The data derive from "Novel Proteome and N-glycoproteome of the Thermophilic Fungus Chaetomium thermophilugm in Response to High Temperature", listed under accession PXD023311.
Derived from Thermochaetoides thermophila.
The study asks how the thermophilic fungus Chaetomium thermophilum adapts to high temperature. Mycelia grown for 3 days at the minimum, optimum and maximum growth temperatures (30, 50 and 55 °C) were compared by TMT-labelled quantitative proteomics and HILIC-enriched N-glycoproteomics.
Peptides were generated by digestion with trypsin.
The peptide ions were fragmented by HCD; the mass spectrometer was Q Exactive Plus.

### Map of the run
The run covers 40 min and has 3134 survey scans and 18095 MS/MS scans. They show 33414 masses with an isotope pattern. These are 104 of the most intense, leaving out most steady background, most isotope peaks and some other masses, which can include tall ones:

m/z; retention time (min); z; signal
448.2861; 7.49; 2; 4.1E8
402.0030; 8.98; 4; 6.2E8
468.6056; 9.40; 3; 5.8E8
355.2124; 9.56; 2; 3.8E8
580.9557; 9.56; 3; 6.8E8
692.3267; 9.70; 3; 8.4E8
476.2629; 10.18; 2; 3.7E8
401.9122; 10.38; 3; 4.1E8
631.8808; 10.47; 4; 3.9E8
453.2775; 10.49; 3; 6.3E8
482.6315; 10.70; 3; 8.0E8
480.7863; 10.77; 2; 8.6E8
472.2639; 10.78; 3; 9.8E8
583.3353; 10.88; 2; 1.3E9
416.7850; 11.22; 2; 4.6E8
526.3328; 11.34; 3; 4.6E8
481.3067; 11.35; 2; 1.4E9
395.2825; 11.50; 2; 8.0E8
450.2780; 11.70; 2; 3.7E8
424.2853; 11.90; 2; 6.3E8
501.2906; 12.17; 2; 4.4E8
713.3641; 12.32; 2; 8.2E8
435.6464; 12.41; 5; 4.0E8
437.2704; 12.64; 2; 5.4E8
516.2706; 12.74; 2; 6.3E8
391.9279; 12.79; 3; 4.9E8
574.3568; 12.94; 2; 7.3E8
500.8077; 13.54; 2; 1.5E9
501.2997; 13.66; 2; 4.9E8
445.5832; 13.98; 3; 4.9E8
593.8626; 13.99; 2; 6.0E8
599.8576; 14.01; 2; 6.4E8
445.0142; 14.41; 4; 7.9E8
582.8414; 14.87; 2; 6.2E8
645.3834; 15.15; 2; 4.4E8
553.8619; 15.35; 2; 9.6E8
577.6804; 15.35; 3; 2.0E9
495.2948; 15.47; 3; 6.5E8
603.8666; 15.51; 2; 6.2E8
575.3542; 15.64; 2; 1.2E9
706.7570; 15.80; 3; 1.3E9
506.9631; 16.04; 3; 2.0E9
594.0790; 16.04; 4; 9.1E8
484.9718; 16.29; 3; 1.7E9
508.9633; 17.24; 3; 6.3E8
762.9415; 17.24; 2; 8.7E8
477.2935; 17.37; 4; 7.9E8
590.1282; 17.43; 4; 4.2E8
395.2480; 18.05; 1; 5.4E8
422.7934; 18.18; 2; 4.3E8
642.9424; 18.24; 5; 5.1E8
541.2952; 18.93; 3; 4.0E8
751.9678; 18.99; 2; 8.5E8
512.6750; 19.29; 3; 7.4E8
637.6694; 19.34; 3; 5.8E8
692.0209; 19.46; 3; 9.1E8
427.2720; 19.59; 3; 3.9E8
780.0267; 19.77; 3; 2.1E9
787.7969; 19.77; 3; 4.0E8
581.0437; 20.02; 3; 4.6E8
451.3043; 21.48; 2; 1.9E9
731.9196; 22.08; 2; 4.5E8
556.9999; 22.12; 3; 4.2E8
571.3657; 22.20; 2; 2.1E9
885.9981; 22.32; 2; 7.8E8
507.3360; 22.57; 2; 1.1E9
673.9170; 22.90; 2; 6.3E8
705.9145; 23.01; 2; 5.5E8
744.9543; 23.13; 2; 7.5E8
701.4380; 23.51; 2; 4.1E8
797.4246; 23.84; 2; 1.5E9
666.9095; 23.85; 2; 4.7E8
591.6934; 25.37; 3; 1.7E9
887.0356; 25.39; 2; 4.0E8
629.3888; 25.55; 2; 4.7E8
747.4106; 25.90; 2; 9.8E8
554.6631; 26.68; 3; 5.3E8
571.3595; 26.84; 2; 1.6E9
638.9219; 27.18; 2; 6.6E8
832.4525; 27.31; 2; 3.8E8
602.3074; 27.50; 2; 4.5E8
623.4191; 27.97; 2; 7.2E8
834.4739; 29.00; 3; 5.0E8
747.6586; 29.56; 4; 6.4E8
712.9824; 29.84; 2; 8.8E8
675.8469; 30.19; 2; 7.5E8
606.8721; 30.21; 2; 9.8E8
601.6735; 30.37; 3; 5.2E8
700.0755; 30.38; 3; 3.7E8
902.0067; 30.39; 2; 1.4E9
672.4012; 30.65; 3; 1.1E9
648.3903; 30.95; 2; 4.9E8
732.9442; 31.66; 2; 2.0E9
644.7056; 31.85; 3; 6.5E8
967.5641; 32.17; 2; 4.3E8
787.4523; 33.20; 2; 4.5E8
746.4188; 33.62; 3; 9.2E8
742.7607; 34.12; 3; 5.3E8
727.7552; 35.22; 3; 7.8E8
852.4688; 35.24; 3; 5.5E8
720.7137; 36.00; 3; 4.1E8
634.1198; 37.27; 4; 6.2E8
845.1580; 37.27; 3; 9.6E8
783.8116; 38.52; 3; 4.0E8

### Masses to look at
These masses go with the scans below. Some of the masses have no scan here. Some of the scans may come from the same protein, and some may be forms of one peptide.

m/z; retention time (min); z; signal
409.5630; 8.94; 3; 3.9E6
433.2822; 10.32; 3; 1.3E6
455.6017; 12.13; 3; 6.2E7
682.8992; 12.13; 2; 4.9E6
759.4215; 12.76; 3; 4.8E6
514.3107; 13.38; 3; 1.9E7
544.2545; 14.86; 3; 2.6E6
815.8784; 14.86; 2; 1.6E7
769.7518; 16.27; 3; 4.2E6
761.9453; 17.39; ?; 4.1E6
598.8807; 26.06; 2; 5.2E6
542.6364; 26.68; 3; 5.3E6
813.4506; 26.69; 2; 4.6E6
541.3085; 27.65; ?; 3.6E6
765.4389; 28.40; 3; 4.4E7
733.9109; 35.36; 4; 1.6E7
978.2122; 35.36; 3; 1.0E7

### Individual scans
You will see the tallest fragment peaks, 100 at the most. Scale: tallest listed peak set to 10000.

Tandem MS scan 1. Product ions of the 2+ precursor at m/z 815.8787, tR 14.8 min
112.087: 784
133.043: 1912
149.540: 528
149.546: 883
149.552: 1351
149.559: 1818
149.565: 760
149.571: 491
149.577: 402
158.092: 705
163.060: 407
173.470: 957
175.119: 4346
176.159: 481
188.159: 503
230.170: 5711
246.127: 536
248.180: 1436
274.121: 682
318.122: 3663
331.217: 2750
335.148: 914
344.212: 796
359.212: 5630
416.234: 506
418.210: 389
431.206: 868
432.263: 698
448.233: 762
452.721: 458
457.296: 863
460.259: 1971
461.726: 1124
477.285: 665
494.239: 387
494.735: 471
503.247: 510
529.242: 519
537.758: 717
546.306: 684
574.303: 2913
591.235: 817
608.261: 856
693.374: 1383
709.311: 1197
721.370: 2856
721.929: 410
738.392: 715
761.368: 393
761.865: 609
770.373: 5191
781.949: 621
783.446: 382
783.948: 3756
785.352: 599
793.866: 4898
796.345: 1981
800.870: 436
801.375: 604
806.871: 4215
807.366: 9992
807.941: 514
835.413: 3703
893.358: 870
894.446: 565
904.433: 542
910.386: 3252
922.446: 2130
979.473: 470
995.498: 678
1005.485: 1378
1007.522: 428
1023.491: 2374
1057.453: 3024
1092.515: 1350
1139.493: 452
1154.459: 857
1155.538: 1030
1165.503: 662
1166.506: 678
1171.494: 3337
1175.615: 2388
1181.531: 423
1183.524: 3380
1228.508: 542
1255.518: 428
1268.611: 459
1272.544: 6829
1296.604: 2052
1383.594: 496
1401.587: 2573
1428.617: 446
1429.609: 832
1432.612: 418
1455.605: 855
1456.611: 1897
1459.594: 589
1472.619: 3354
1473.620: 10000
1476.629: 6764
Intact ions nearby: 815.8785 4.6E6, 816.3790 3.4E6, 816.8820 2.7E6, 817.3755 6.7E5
Ranking:
1) [TMT6plex]-ETNFNSTC[Carbamidomethyl]IC[Carbamidomethyl]R (prob. 0.99)
Annotated peaks:
- imm R-NH3, 112.087
- imm C(cam), 133.043
- y1-NH3, 158.092
- y1, 175.119
- whole tag, 230.170
- int. C[Carbamidomethyl]I-CO, 246.127
- int. C[Carbamidomethyl]I, 274.121
- y2-NH3, 318.122
- a1, 331.217
- y2, 335.148
- b1, 359.212
- y3-NH3, 431.206
- a2, 432.263
- y3, 448.233
- b2, 460.259
- a3, 546.306
- b3, 574.303
- y4-NH3, 591.235
- y4, 608.261
- a4, 693.374
- y5, 709.311
- b4, 721.370
- y6, 796.345
- precursor-H2O 2+, 806.871
- precursor-NH3 2+, 807.366
- b5, 835.413
- y7-NH3, 893.358
- a6, 894.446
- b6-H2O, 904.433
- y7, 910.386
- b6, 922.446
- a7, 995.498
- b7-H2O, 1005.485
- b7, 1023.491
- y8, 1057.453
- y9-NH3, 1154.459
- b8-H2O, 1165.503
- b8-NH3, 1166.506
- y9, 1171.494
- b8, 1183.524
- y10-NH3, 1255.518
- a9, 1268.611
- y10, 1272.544
- b9, 1296.604

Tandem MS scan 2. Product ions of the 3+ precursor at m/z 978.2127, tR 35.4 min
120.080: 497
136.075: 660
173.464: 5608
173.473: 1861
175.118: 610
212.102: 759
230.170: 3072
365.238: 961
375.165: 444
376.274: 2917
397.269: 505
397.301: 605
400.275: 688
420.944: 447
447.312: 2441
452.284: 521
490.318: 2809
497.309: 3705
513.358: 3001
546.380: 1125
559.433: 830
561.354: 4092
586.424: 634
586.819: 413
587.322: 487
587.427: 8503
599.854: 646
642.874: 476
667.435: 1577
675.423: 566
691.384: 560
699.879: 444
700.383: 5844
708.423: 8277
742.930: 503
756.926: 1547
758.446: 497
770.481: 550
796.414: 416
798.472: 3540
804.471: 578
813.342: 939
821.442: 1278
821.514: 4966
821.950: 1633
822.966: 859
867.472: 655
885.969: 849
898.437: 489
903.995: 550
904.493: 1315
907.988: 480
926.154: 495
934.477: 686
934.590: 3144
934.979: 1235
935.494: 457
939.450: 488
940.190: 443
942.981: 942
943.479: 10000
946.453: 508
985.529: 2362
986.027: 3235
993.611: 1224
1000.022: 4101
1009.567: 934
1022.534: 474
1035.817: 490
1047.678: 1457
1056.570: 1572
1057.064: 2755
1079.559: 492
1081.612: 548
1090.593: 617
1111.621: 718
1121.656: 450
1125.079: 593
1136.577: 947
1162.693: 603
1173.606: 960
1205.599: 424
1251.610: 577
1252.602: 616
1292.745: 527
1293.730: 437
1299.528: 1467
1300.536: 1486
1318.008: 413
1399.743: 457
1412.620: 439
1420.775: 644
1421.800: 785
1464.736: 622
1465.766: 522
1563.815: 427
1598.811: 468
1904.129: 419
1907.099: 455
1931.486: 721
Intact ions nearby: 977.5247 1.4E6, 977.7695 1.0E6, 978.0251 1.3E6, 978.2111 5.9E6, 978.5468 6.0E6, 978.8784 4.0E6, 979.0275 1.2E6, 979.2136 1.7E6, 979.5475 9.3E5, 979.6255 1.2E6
Ranking:
1) [TMT6plex]-K[TMT6plex]PPPDGFSDIEEDLLIFANK[TMT6plex] (prob. 0.99)
Annotated peaks:
- imm F, 120.080
- whole tag, 230.170
- y1, 376.274
- y2, 490.318
- b5 2+, 497.309
- a1, 559.433
- y3, 561.354
- b1, 587.427
- b8 2+, 642.874
- b9 2+, 700.383
- y4, 708.423
- b10 2+, 756.926
- b11 2+, 821.442
- y5, 821.514
- b11 2+ isotope, 821.950
- b12 2+, 885.969
- b13-H2O 2+, 934.477
- y6, 934.590
- b13-H2O 2+ isotope, 934.979
- b13 2+, 943.479
- b5, 993.611
- b14 2+, 1000.022
- y7, 1047.678
- b15 2+, 1056.570
- b15 2+ isotope, 1057.064
- y18 2+, 1125.079
- y8, 1162.693
- y19 2+, 1173.606
- y10, 1420.775

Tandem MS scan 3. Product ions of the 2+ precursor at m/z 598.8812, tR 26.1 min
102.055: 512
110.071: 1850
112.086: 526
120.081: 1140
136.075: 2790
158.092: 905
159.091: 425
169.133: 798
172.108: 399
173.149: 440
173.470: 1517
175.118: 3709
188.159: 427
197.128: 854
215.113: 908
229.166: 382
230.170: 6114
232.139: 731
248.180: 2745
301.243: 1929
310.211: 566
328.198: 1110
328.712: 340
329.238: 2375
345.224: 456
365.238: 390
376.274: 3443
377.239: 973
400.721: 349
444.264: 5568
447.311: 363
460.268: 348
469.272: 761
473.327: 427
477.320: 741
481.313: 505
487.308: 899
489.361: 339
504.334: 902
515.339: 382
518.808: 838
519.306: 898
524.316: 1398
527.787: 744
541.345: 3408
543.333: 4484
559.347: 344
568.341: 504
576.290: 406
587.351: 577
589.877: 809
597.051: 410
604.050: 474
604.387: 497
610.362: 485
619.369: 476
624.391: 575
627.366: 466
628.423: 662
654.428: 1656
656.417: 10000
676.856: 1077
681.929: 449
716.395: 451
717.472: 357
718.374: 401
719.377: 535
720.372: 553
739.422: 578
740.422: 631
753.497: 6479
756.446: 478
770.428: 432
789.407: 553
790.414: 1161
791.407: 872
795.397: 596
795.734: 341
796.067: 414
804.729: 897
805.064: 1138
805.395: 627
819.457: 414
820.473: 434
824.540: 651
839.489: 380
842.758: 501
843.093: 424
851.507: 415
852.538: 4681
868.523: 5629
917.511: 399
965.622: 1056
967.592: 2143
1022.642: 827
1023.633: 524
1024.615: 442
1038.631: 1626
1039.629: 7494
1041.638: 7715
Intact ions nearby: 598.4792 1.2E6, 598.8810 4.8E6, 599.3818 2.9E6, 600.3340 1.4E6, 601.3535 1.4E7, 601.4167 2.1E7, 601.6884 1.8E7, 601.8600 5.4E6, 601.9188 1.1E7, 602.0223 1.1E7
Ranking:
1) [TMT6plex]-RRNVPLGR (prob. 0.20)
2) [TMT6plex]-RRNPVLGR (prob. 0.10)
Annotated peaks under the best match:
- imm R-NH3, 112.086
- y1-NH3, 158.092
- y1, 175.118
- y2-NH3, 215.113
- whole tag, 230.170
- y2, 232.139
- int. VPL, 310.211
- y6 2+, 328.198
- y3, 345.224
- y5-NH3, 524.316
- y5, 541.345
- precursor-H2O 2+, 589.877
- a3, 628.423
- b3, 656.417
- a5, 824.540
- b5, 852.538
- b6, 965.622
- b7, 1022.642

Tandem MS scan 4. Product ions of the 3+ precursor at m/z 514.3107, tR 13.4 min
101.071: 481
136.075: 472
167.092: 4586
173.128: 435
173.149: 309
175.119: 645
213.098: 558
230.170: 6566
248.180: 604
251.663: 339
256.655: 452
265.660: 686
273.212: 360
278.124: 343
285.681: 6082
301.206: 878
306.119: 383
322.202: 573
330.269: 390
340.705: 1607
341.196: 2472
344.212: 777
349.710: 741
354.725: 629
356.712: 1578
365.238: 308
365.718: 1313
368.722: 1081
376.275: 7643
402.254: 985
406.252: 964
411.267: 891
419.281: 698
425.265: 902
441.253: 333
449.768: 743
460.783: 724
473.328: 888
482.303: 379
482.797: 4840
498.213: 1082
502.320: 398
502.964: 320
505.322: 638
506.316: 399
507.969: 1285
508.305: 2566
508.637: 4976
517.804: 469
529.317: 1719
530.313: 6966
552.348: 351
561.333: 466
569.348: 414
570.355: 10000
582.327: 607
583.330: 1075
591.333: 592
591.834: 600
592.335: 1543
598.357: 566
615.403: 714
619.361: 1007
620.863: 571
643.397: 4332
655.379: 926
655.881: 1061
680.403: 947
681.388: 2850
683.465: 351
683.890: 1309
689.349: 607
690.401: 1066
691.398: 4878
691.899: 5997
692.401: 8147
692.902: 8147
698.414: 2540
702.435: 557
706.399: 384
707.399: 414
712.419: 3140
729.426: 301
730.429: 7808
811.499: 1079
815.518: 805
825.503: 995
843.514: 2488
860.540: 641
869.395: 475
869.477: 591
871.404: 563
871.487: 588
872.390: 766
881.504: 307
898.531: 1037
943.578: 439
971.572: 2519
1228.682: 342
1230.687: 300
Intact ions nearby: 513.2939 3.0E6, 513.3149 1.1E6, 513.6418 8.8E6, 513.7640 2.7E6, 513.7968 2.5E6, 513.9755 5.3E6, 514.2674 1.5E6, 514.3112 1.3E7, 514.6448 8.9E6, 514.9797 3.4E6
Ranking:
1) [TMT6plex]-ATQLSLQH[Carbamidomethyl]K[TMT6plex] (prob. 0.90)
Annotated peaks:
- imm Q, 101.071
- whole tag, 230.170
- a1, 273.212
- y2 2+, 285.681
- b1, 301.206
- y3-NH3 2+, 341.196
- y3 2+, 349.710
- y1, 376.275
- b2, 402.254
- y4 2+, 406.252
- y5-NH3 2+, 441.253
- y5 2+, 449.768
- a3, 502.320
- precursor-H2O 3+, 508.305
- precursor-NH3 3+, 508.637
- b3, 530.313
- y2-H2O, 552.348
- y7-H2O 2+, 561.333
- y2, 570.355
- b8 2+, 583.330
- a4, 615.403
- y8 2+, 620.863
- b4, 643.397
- y3-H2O, 680.403
- y3-NH3, 681.388
- y3, 698.414
- a5, 702.435
- b5-H2O, 712.419
- b5, 730.429
- y4, 811.499
- a6, 815.518
- b6-H2O, 825.503
- b6, 843.514
- y5-NH3, 881.504
- y5, 898.531
- a7, 943.578
- b7, 971.572

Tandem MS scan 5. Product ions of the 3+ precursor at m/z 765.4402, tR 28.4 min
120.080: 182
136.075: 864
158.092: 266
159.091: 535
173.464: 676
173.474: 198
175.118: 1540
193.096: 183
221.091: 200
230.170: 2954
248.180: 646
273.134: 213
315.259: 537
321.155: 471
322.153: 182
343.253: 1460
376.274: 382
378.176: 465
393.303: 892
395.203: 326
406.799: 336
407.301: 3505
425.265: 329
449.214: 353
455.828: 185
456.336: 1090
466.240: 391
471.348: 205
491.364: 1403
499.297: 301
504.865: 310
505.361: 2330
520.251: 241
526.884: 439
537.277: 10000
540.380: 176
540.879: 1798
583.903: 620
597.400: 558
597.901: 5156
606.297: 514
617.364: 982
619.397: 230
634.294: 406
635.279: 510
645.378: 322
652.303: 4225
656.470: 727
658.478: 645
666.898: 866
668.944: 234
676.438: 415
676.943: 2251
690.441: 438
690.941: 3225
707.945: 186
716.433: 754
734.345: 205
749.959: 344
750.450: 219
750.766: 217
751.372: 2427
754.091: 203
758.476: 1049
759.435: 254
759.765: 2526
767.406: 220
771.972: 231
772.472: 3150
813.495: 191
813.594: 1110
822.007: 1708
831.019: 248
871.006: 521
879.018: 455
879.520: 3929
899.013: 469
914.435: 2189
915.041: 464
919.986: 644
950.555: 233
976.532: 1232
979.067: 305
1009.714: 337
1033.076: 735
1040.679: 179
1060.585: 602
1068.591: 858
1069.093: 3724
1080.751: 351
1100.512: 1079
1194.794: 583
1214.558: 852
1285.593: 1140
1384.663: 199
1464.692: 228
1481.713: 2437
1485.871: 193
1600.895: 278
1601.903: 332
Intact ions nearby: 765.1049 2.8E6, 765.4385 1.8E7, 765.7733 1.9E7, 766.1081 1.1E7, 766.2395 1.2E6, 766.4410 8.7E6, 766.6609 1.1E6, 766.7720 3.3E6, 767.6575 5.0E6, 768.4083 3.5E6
Ranking:
1) [TMT6plex]-LLK[TMT6plex]PVANWYVN[Deamidated]AAGYR (prob. 0.99)
Annotated peaks:
- imm Y, 136.075
- y1-NH3, 158.092
- imm W, 159.091
- y1, 175.118
- int. GY-CO, 193.096
- int. GY, 221.091
- whole tag, 230.170
- a1, 315.259
- y2-NH3, 321.155
- b1, 343.253
- y3-NH3, 378.176
- y3, 395.203
- b3 2+, 407.301
- y4-NH3, 449.214
- b4 2+, 455.828
- b2, 456.336
- y4, 466.240
- int. LK[TMT6plex], 471.348
- b5 2+, 505.361
- y5-NH3, 520.251
- y5, 537.277
- b6 2+, 540.879
- b7 2+, 597.901
- y6-NH3, 635.279
- y6, 652.303
- b8 2+, 690.941
- y7-NH3, 734.345
- y7, 751.372
- precursor-H2O 3+, 759.435
- precursor-NH3 3+, 759.765
- b9 2+, 772.472
- b10-NH3 2+, 813.495
- b3, 813.594
- b10 2+, 822.007
- b11-NH3 2+, 871.006
- b11 2+, 879.520
- y8, 914.435
- b12 2+, 915.041
- y14 2+, 919.986
- b13 2+, 950.555
- y15 2+, 976.532
- b14 2+, 979.067
- b5, 1009.714
- b6, 1080.751
- y9, 1100.512
- b7, 1194.794
- y10, 1214.558
- y11, 1285.593
- y12, 1384.663
- y13-NH3, 1464.692
- y13, 1481.713

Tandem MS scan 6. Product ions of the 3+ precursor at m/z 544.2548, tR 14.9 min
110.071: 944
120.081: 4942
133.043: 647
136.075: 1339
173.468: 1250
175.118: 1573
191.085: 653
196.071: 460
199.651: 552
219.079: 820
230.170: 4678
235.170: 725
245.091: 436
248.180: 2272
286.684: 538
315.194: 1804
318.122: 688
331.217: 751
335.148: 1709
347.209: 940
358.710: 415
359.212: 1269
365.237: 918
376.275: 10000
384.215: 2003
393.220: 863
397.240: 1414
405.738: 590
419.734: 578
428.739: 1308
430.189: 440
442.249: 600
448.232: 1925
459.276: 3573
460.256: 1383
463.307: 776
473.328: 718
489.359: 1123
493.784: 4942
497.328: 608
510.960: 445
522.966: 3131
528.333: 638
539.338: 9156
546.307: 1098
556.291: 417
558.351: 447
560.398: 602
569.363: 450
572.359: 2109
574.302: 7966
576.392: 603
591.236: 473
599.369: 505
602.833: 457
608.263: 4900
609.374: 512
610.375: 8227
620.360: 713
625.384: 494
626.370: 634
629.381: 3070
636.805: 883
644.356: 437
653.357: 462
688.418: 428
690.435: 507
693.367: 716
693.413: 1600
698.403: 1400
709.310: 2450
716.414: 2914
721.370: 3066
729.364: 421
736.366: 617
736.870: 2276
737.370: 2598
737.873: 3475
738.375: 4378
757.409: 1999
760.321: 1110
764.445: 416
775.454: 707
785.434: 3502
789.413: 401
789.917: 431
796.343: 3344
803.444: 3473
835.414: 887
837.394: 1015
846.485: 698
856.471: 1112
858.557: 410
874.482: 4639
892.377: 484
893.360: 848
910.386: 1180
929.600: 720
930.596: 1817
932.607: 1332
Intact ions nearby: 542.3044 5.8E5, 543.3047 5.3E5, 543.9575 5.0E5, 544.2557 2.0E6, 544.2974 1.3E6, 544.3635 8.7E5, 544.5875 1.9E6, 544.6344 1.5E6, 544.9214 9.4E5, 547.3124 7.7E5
The same neutral mass as scan 1, in a different charge state and at about the same time. The peaks in common include scan 1's b5, y1, y2, y3, y4, y5, y6 and y7.
Ranking:
1) [TMT6plex]-ETNFNSTC[Carbamidomethyl]IC[Carbamidomethyl]R (prob. 0.99)
Annotated peaks:
- imm F, 120.081
- imm C(cam), 133.043
- y1, 175.118
- whole tag, 230.170
- y2-NH3, 318.122
- a1, 331.217
- y2, 335.148
- b1, 359.212
- b2-H2O, 442.249
- y3, 448.232
- b2, 460.256
- a3, 546.307
- b3-H2O, 556.291
- b3, 574.302
- y4-NH3, 591.236
- y4, 608.263
- y5, 709.310
- b4, 721.370
- y6, 796.343
- b5, 835.414
- y7-H2O, 892.377
- y7-NH3, 893.360
- y7, 910.386
Looks chimeric with: [TMT6plex]-TQIGSSAM[Oxidation]AYK[TMT6plex]/3 at m/z 544.30, with y1 376.275, b2 459.276, y2 539.338, b3 572.359, y3 610.375, b4 629.381, b5 716.414, y4 757.409, b6 803.444, b7 874.482

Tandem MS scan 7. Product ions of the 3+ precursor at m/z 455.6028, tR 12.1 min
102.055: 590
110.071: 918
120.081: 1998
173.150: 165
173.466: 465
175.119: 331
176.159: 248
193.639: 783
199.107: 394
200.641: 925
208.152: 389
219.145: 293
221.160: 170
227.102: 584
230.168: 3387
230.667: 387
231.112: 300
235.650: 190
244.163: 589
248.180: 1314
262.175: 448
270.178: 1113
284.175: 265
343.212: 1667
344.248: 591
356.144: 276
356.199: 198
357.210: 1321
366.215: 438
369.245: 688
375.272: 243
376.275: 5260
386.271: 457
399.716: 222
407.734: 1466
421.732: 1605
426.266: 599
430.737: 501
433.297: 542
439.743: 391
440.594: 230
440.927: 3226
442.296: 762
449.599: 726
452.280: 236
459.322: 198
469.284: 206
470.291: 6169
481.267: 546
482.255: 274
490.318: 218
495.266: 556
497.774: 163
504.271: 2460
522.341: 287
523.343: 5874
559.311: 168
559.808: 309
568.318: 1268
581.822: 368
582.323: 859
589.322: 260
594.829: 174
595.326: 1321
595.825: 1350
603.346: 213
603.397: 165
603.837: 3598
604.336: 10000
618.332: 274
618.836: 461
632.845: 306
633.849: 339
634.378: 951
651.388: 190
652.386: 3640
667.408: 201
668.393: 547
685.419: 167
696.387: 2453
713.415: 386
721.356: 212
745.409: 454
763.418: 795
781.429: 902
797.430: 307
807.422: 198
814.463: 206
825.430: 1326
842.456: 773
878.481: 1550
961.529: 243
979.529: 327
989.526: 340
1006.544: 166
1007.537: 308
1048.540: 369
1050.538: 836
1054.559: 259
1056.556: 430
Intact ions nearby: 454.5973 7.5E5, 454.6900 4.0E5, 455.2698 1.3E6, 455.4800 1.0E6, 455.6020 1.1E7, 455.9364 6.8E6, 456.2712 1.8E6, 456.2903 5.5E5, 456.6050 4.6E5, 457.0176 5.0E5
Ranking:
1) [TMT6plex]-RTPEEFK[TMT6plex] (prob. 0.99)
Annotated peaks:
- imm E, 102.055
- imm F, 120.081
- b1 2+, 193.639
- int. TP, 199.107
- int. PE, 227.102
- whole tag, 230.168
- b2-NH3 2+, 235.650
- b2 2+, 244.163
- y2 2+, 262.175
- b3-NH3 2+, 284.175
- int. PEE, 356.144
- b4 2+, 357.210
- y1, 376.275
- b1, 386.271
- b5 2+, 421.732
- y5-H2O 2+, 430.737
- y5 2+, 439.743
- precursor-H2O 3+, 449.599
- a2, 459.322
- b2-NH3, 470.291
- y6-H2O 2+, 481.267
- b6 2+, 495.266
- y2, 523.343
- y3-H2O, 634.378
- y3, 652.386
- a4, 685.419
- b4-NH3, 696.387
- b4, 713.415
- y4-H2O, 763.418
- y4, 781.429
- a5, 814.463
- b5-NH3, 825.430
- b5, 842.456
- y5, 878.481
- a6, 961.529
- y6, 979.529
- b6, 989.526

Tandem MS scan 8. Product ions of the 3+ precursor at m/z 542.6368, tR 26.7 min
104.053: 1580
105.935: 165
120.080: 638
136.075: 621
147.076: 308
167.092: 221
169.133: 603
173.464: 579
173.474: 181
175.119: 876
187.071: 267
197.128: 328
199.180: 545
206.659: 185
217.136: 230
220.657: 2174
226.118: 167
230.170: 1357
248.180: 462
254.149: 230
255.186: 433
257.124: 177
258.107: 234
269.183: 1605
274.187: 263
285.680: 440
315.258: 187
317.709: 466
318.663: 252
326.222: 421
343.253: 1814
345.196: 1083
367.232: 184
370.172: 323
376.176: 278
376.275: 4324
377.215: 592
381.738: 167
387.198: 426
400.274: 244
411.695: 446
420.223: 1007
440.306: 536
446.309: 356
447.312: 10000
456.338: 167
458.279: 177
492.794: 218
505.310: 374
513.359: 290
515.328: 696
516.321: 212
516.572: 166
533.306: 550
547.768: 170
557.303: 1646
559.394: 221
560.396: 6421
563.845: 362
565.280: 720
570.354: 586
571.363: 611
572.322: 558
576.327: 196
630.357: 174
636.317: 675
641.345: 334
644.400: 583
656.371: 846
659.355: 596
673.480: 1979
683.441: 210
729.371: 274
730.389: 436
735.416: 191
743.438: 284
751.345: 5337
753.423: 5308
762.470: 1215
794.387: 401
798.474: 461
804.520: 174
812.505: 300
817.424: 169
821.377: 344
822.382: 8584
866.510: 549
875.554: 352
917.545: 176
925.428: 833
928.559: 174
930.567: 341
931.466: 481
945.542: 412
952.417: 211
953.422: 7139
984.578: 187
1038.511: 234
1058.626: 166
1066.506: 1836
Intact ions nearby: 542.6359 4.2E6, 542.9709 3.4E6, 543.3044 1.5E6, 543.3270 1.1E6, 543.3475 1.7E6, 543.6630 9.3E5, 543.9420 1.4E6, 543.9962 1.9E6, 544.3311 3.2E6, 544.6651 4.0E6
Ranking:
1) [TMT6plex]-N[Deamidated]GYADAMLIAK[TMT6plex] (prob. 0.99)
Annotated peaks:
- imm M, 104.053
- imm Y, 136.075
- int. AD, 187.071
- whole tag, 230.170
- int. ADA, 258.107
- b1, 345.196
- y1, 376.275
- y2, 447.312
- y3, 560.396
- b3, 565.280
- b4, 636.317
- y4, 673.480
- b5, 751.345
- a6, 794.387
- y5, 804.520
- b6, 822.382
- y6, 875.554
- a7, 925.428
- b7, 953.422
- a8, 1038.511
- b8, 1066.506

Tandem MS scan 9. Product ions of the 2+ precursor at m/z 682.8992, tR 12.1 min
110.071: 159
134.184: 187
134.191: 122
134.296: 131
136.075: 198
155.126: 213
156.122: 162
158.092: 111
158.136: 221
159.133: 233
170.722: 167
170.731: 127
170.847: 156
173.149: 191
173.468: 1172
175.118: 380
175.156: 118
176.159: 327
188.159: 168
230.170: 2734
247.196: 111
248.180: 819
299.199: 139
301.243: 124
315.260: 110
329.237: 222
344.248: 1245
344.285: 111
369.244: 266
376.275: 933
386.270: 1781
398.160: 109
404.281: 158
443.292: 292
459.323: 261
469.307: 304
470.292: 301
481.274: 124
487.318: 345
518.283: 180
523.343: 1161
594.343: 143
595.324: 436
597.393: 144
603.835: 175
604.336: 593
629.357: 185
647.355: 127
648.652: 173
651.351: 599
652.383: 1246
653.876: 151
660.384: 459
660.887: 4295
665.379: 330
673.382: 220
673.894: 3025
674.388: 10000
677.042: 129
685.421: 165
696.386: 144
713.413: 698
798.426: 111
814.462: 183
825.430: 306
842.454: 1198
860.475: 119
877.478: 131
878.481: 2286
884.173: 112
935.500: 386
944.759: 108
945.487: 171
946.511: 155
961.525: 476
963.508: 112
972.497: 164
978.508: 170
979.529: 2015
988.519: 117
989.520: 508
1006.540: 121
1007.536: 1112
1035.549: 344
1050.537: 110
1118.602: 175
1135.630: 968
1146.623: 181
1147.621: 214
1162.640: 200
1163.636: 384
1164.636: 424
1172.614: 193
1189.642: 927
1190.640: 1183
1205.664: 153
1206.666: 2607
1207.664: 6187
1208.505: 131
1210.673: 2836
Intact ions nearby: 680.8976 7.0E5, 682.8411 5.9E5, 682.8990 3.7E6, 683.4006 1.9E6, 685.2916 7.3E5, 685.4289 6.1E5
The same neutral mass as scan 7, in a different charge state and at about the same time. Shared peaks include that scan's b4, b5, b6, y1, y2, y3, y5 and y6.
Ranking:
1) [TMT6plex]-RTPEEFK[TMT6plex] (prob. 0.95)
Annotated peaks:
- whole tag, 230.170
- y1, 376.275
- b1, 386.270
- a2, 459.323
- b2-H2O, 469.307
- b2-NH3, 470.292
- b2, 487.318
- y2, 523.343
- y3, 652.383
- precursor-H2O 2+, 673.894
- precursor-NH3 2+, 674.388
- a4, 685.421
- b4-NH3, 696.386
- b4, 713.413
- a5, 814.462
- b5-NH3, 825.430
- b5, 842.454
- y5-H2O, 860.475
- y5, 878.481
- y6-H2O, 961.525
- b6-NH3, 972.497
- y6, 979.529
- b6, 989.520

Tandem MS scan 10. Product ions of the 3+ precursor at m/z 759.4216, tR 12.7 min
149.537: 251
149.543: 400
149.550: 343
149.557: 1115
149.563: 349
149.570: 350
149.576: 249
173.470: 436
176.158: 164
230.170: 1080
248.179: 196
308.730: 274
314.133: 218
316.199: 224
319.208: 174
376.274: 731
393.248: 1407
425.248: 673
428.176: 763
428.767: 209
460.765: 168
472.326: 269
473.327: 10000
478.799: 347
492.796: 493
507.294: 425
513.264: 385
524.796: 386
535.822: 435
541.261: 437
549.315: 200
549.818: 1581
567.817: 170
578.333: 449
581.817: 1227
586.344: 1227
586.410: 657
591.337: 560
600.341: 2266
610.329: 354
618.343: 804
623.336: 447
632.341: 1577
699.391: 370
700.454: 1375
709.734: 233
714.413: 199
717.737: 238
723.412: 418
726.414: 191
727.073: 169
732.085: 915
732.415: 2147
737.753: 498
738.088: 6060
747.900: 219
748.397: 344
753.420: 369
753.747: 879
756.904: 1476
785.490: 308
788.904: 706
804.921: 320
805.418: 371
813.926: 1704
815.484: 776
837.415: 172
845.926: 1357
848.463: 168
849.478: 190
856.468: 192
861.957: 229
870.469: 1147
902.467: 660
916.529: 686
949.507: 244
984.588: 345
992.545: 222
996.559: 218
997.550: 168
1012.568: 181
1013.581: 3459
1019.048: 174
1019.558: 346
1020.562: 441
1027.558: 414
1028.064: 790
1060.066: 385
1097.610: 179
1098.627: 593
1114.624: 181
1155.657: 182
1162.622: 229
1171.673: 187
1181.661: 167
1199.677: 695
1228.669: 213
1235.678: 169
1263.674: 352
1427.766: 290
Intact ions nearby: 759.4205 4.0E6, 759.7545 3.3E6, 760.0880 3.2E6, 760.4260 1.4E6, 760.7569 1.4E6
Ranking:
1) [TMT6plex]-M[Oxidation]K[TMT6plex]DAQNTPTDNIPK[TMT6plex] (prob. 0.99)
Annotated peaks:
- whole tag, 230.170
- int. PTD, 314.133
- y1, 376.274
- b3 2+, 425.248
- int. PTDN, 428.176
- b4 2+, 460.765
- y2, 473.327
- y7 2+, 507.294
- b5 2+, 524.796
- int. PTDNI, 541.261
- b6 2+, 581.817
- y3, 586.410
- b7-H2O 2+, 623.336
- b7 2+, 632.341
- y4, 700.454
- precursor-CH4SO 3+, 738.088
- precursor-H2O 3+, 753.420
- precursor-NH3 3+, 753.747
- b3-CH4SO, 785.490
- b10 2+, 788.904
- y5, 815.484
- b11-NH3 2+, 837.415
- b11 2+, 845.926
- b12 2+, 902.467
- y6, 916.529
- b5-CH4SO, 984.588
- y7-NH3, 996.559
- y7, 1013.581
- y8-NH3, 1097.610
- b6-CH4SO, 1098.627
- y8, 1114.624
- b6, 1162.622
- b7-CH4SO, 1199.677
- y9, 1228.669
- a7, 1235.678
- b7, 1263.674
- y11, 1427.766

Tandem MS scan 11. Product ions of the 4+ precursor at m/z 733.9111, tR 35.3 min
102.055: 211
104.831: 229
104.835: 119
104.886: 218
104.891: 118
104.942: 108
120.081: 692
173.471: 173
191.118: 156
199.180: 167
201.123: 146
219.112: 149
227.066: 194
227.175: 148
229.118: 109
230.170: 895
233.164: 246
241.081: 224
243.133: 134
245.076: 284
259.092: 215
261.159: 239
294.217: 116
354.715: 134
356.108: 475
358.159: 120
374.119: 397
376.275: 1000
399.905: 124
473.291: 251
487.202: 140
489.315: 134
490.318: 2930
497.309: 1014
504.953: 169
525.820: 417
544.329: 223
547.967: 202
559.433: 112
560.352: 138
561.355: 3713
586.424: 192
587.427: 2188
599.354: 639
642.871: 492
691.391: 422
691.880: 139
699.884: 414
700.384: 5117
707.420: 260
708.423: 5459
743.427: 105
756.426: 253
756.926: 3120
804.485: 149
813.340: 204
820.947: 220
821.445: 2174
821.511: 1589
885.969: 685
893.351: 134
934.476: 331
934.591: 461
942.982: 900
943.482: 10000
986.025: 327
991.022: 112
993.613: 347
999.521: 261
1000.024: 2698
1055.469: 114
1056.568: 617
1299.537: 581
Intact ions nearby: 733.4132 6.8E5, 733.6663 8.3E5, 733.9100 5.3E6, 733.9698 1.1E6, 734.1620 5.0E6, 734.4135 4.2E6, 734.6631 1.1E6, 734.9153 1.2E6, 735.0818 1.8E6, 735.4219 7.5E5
The same neutral mass as scan 2, in a different charge state and at about the same time. Shared peaks include scan 2's b14 2+, b15 2+, y1, y2, y3, y4, y5 and y6.
Ranking:
1) [TMT6plex]-K[TMT6plex]PPPDGFSDIEEDLLIFANK[TMT6plex] (prob. 0.99)
Annotated peaks:
- imm E, 102.055
- imm F, 120.081
- int. FA-CO, 191.118
- int. LL-CO, 199.180
- int. DI-CO, 201.123
- int. FA, 219.112
- int. ED-H2O, 227.066
- int. LL, 227.175
- int. DI, 229.118
- whole tag, 230.170
- int. IF-CO, 233.164
- int. EE-H2O, 241.081
- int. IE, 243.133
- int. ED, 245.076
- int. EE, 259.092
- int. IF, 261.159
- b1 2+, 294.217
- y4 2+, 354.715
- int. EED-H2O, 356.108
- int. DIE, 358.159
- int. EED, 374.119
- y1, 376.275
- y2-NH3, 473.291
- int. DIEE, 487.202
- y2, 490.318
- b5 2+, 497.309
- b6 2+, 525.820
- y3-NH3, 544.329
- a1, 559.433
- y3, 561.355
- b1, 587.427
- b7 2+, 599.354
- b8 2+, 642.871
- y4-NH3, 691.391
- b9 2+, 700.384
- y4, 708.423
- b10 2+, 756.926
- y5-NH3, 804.485
- b11 2+, 821.445
- y5, 821.511
- b12 2+, 885.969
- b13-H2O 2+, 934.476
- y6, 934.591
- b13 2+, 943.482
- b14-H2O 2+, 991.022
- b5, 993.613
- b14 2+, 1000.024
- b15 2+, 1056.568

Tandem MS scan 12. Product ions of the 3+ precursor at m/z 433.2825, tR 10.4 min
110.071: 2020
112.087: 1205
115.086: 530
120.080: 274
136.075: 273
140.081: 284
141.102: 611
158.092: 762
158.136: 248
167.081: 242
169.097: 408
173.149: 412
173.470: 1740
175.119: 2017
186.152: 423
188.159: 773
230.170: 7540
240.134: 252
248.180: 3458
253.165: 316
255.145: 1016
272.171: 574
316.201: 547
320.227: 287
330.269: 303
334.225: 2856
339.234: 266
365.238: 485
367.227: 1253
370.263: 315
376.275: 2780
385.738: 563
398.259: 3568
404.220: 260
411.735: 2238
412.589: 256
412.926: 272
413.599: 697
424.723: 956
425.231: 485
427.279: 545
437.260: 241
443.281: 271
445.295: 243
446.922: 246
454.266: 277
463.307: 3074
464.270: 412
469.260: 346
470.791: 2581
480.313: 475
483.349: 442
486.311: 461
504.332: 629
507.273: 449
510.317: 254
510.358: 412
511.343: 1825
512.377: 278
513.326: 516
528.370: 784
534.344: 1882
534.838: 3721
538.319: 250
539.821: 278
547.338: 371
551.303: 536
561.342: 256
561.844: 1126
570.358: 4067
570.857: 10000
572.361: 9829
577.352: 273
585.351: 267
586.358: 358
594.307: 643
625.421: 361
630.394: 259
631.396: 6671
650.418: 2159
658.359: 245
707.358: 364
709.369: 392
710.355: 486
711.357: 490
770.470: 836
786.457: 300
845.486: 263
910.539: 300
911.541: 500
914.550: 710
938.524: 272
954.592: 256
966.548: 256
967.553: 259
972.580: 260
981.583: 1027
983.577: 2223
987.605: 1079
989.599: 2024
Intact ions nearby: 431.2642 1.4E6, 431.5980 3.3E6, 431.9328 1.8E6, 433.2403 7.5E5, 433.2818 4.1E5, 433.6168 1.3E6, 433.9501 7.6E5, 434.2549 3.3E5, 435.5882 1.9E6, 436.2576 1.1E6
Ranking:
1) [TMT6plex]-PAIRPASK[TMT6plex] (prob. 0.99)
Annotated peaks:
- imm R-NH3, 112.087
- whole tag, 230.170
- y4 2+, 316.201
- b4 2+, 334.225
- a2, 370.263
- y1, 376.275
- y5-NH3 2+, 385.738
- b2, 398.259
- precursor-H2O 3+, 427.279
- y2-H2O, 445.295
- y2, 463.307
- a3, 483.349
- y7 2+, 486.311
- b3, 511.343
- y3, 534.344
- y4, 631.396
- b4-NH3, 650.418
- y5-NH3, 770.470
- y7-NH3, 954.592

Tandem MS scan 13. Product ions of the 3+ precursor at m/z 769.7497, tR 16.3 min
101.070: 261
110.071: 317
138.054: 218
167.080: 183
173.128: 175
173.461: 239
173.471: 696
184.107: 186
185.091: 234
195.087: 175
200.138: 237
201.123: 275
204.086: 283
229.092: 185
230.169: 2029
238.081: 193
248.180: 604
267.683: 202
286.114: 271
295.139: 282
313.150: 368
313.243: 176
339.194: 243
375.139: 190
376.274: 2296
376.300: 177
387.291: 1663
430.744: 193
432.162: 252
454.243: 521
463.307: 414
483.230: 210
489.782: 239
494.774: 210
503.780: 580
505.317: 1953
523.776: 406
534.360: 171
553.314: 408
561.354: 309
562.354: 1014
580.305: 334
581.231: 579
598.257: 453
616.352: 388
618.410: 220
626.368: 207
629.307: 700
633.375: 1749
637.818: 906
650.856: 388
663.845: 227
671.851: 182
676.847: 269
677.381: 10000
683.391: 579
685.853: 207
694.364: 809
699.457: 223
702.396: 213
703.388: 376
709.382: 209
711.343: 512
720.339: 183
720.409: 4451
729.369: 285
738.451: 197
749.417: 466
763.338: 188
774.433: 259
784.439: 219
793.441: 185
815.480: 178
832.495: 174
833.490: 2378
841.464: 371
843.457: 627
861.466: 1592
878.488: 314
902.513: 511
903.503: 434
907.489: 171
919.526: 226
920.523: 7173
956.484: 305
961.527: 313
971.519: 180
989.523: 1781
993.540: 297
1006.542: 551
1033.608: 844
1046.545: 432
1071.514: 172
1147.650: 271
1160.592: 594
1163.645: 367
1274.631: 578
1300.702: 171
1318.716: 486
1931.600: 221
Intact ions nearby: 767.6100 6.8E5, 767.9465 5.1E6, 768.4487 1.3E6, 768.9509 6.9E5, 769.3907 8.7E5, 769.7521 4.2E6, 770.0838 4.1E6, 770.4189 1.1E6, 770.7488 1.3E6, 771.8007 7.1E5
Ranking:
1) [TMT6plex]-GGM[Oxidation]ILGGSSGVNGMQVVRGQR at M+2 (prob. 0.20)
2) [TMT6plex]-GGMILGGSSGVNGM[Oxidation]QVVRGQR at M+2 (prob. 0.15)
Annotated peaks under the best match:
- imm Q, 101.070
- whole tag, 230.169
- y12 2+, 650.856
- y13-NH3 2+, 685.853
- y13 2+, 694.364
- y14-NH3 2+, 729.369
- b6, 774.433
- y12, 1300.702

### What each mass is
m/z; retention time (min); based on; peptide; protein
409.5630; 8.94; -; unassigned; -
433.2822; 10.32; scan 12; [TMT6plex]-PAIRPASK[TMT6plex]; Putative bud site selection protein (G0S4Q2)
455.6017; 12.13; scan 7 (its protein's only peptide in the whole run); [TMT6plex]-RTPEEFK[TMT6plex]; C2H2-type domain-containing protein (G0SFM1) (rests on one peptide)
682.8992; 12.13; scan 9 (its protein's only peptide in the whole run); [TMT6plex]-RTPEEFK[TMT6plex]; C2H2-type domain-containing protein (G0SFM1) (rests on one peptide)
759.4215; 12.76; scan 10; [TMT6plex]-M[Oxidation]K[TMT6plex]DAQNTPTDNIPK[TMT6plex]; Putative bud site selection protein (G0S4Q2)
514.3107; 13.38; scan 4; [TMT6plex]-ATQLSLQH[Carbamidomethyl]K[TMT6plex]; Cytochrome b-c1 complex subunit 7 (G0SEF3)
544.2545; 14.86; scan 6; [TMT6plex]-ETNFNSTC[Carbamidomethyl]IC[Carbamidomethyl]R; Putative bud site selection protein (G0S4Q2)
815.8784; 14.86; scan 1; [TMT6plex]-ETNFNSTC[Carbamidomethyl]IC[Carbamidomethyl]R; Putative bud site selection protein (G0S4Q2)
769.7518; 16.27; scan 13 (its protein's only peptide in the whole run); [TMT6plex]-GGM[Oxidation]ILGGSSGVNGMQVVRGQR at M+2 (only a guess); Glucose-methanol-choline oxidoreductase N-terminal domain-containing protein (G0SG15), if the peptide is right (rests on one peptide)
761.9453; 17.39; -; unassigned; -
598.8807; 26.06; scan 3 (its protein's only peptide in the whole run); [TMT6plex]-RRNVPLGR (only a guess); NUP85, if the peptide is right (rests on one peptide)
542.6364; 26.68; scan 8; [TMT6plex]-N[Deamidated]GYADAMLIAK[TMT6plex]; Putative bud site selection protein (G0S4Q2)
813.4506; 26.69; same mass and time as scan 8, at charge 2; [TMT6plex]-N[Deamidated]GYADAMLIAK[TMT6plex]; Putative bud site selection protein (G0S4Q2)
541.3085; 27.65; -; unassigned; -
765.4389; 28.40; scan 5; [TMT6plex]-LLK[TMT6plex]PVANWYVN[Deamidated]AAGYR; Cytochrome b-c1 complex subunit 7 (G0SEF3)
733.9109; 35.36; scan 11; [TMT6plex]-K[TMT6plex]PPPDGFSDIEEDLLIFANK[TMT6plex]; Putative bud site selection protein (G0S4Q2)
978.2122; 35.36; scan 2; [TMT6plex]-K[TMT6plex]PPPDGFSDIEEDLLIFANK[TMT6plex]; Putative bud site selection protein (G0S4Q2)

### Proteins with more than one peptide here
- Scans 1, 2, 6, 8, 10, 11 and 12: 5 peptides of Putative bud site selection protein (CTHT_0023130, G0S4Q2, Chaetomium thermophilum). These scans cover residues 2-9, 11-44, 83-93 and 112-122 of its 148 residues.
- Scans 4 and 5: 2 peptides of Cytochrome b-c1 complex subunit 7 (CTHT_0063540, G0SEF3, Chaetomium thermophilum). These scans cover residues 21-36 and 75-83 of its 129 residues.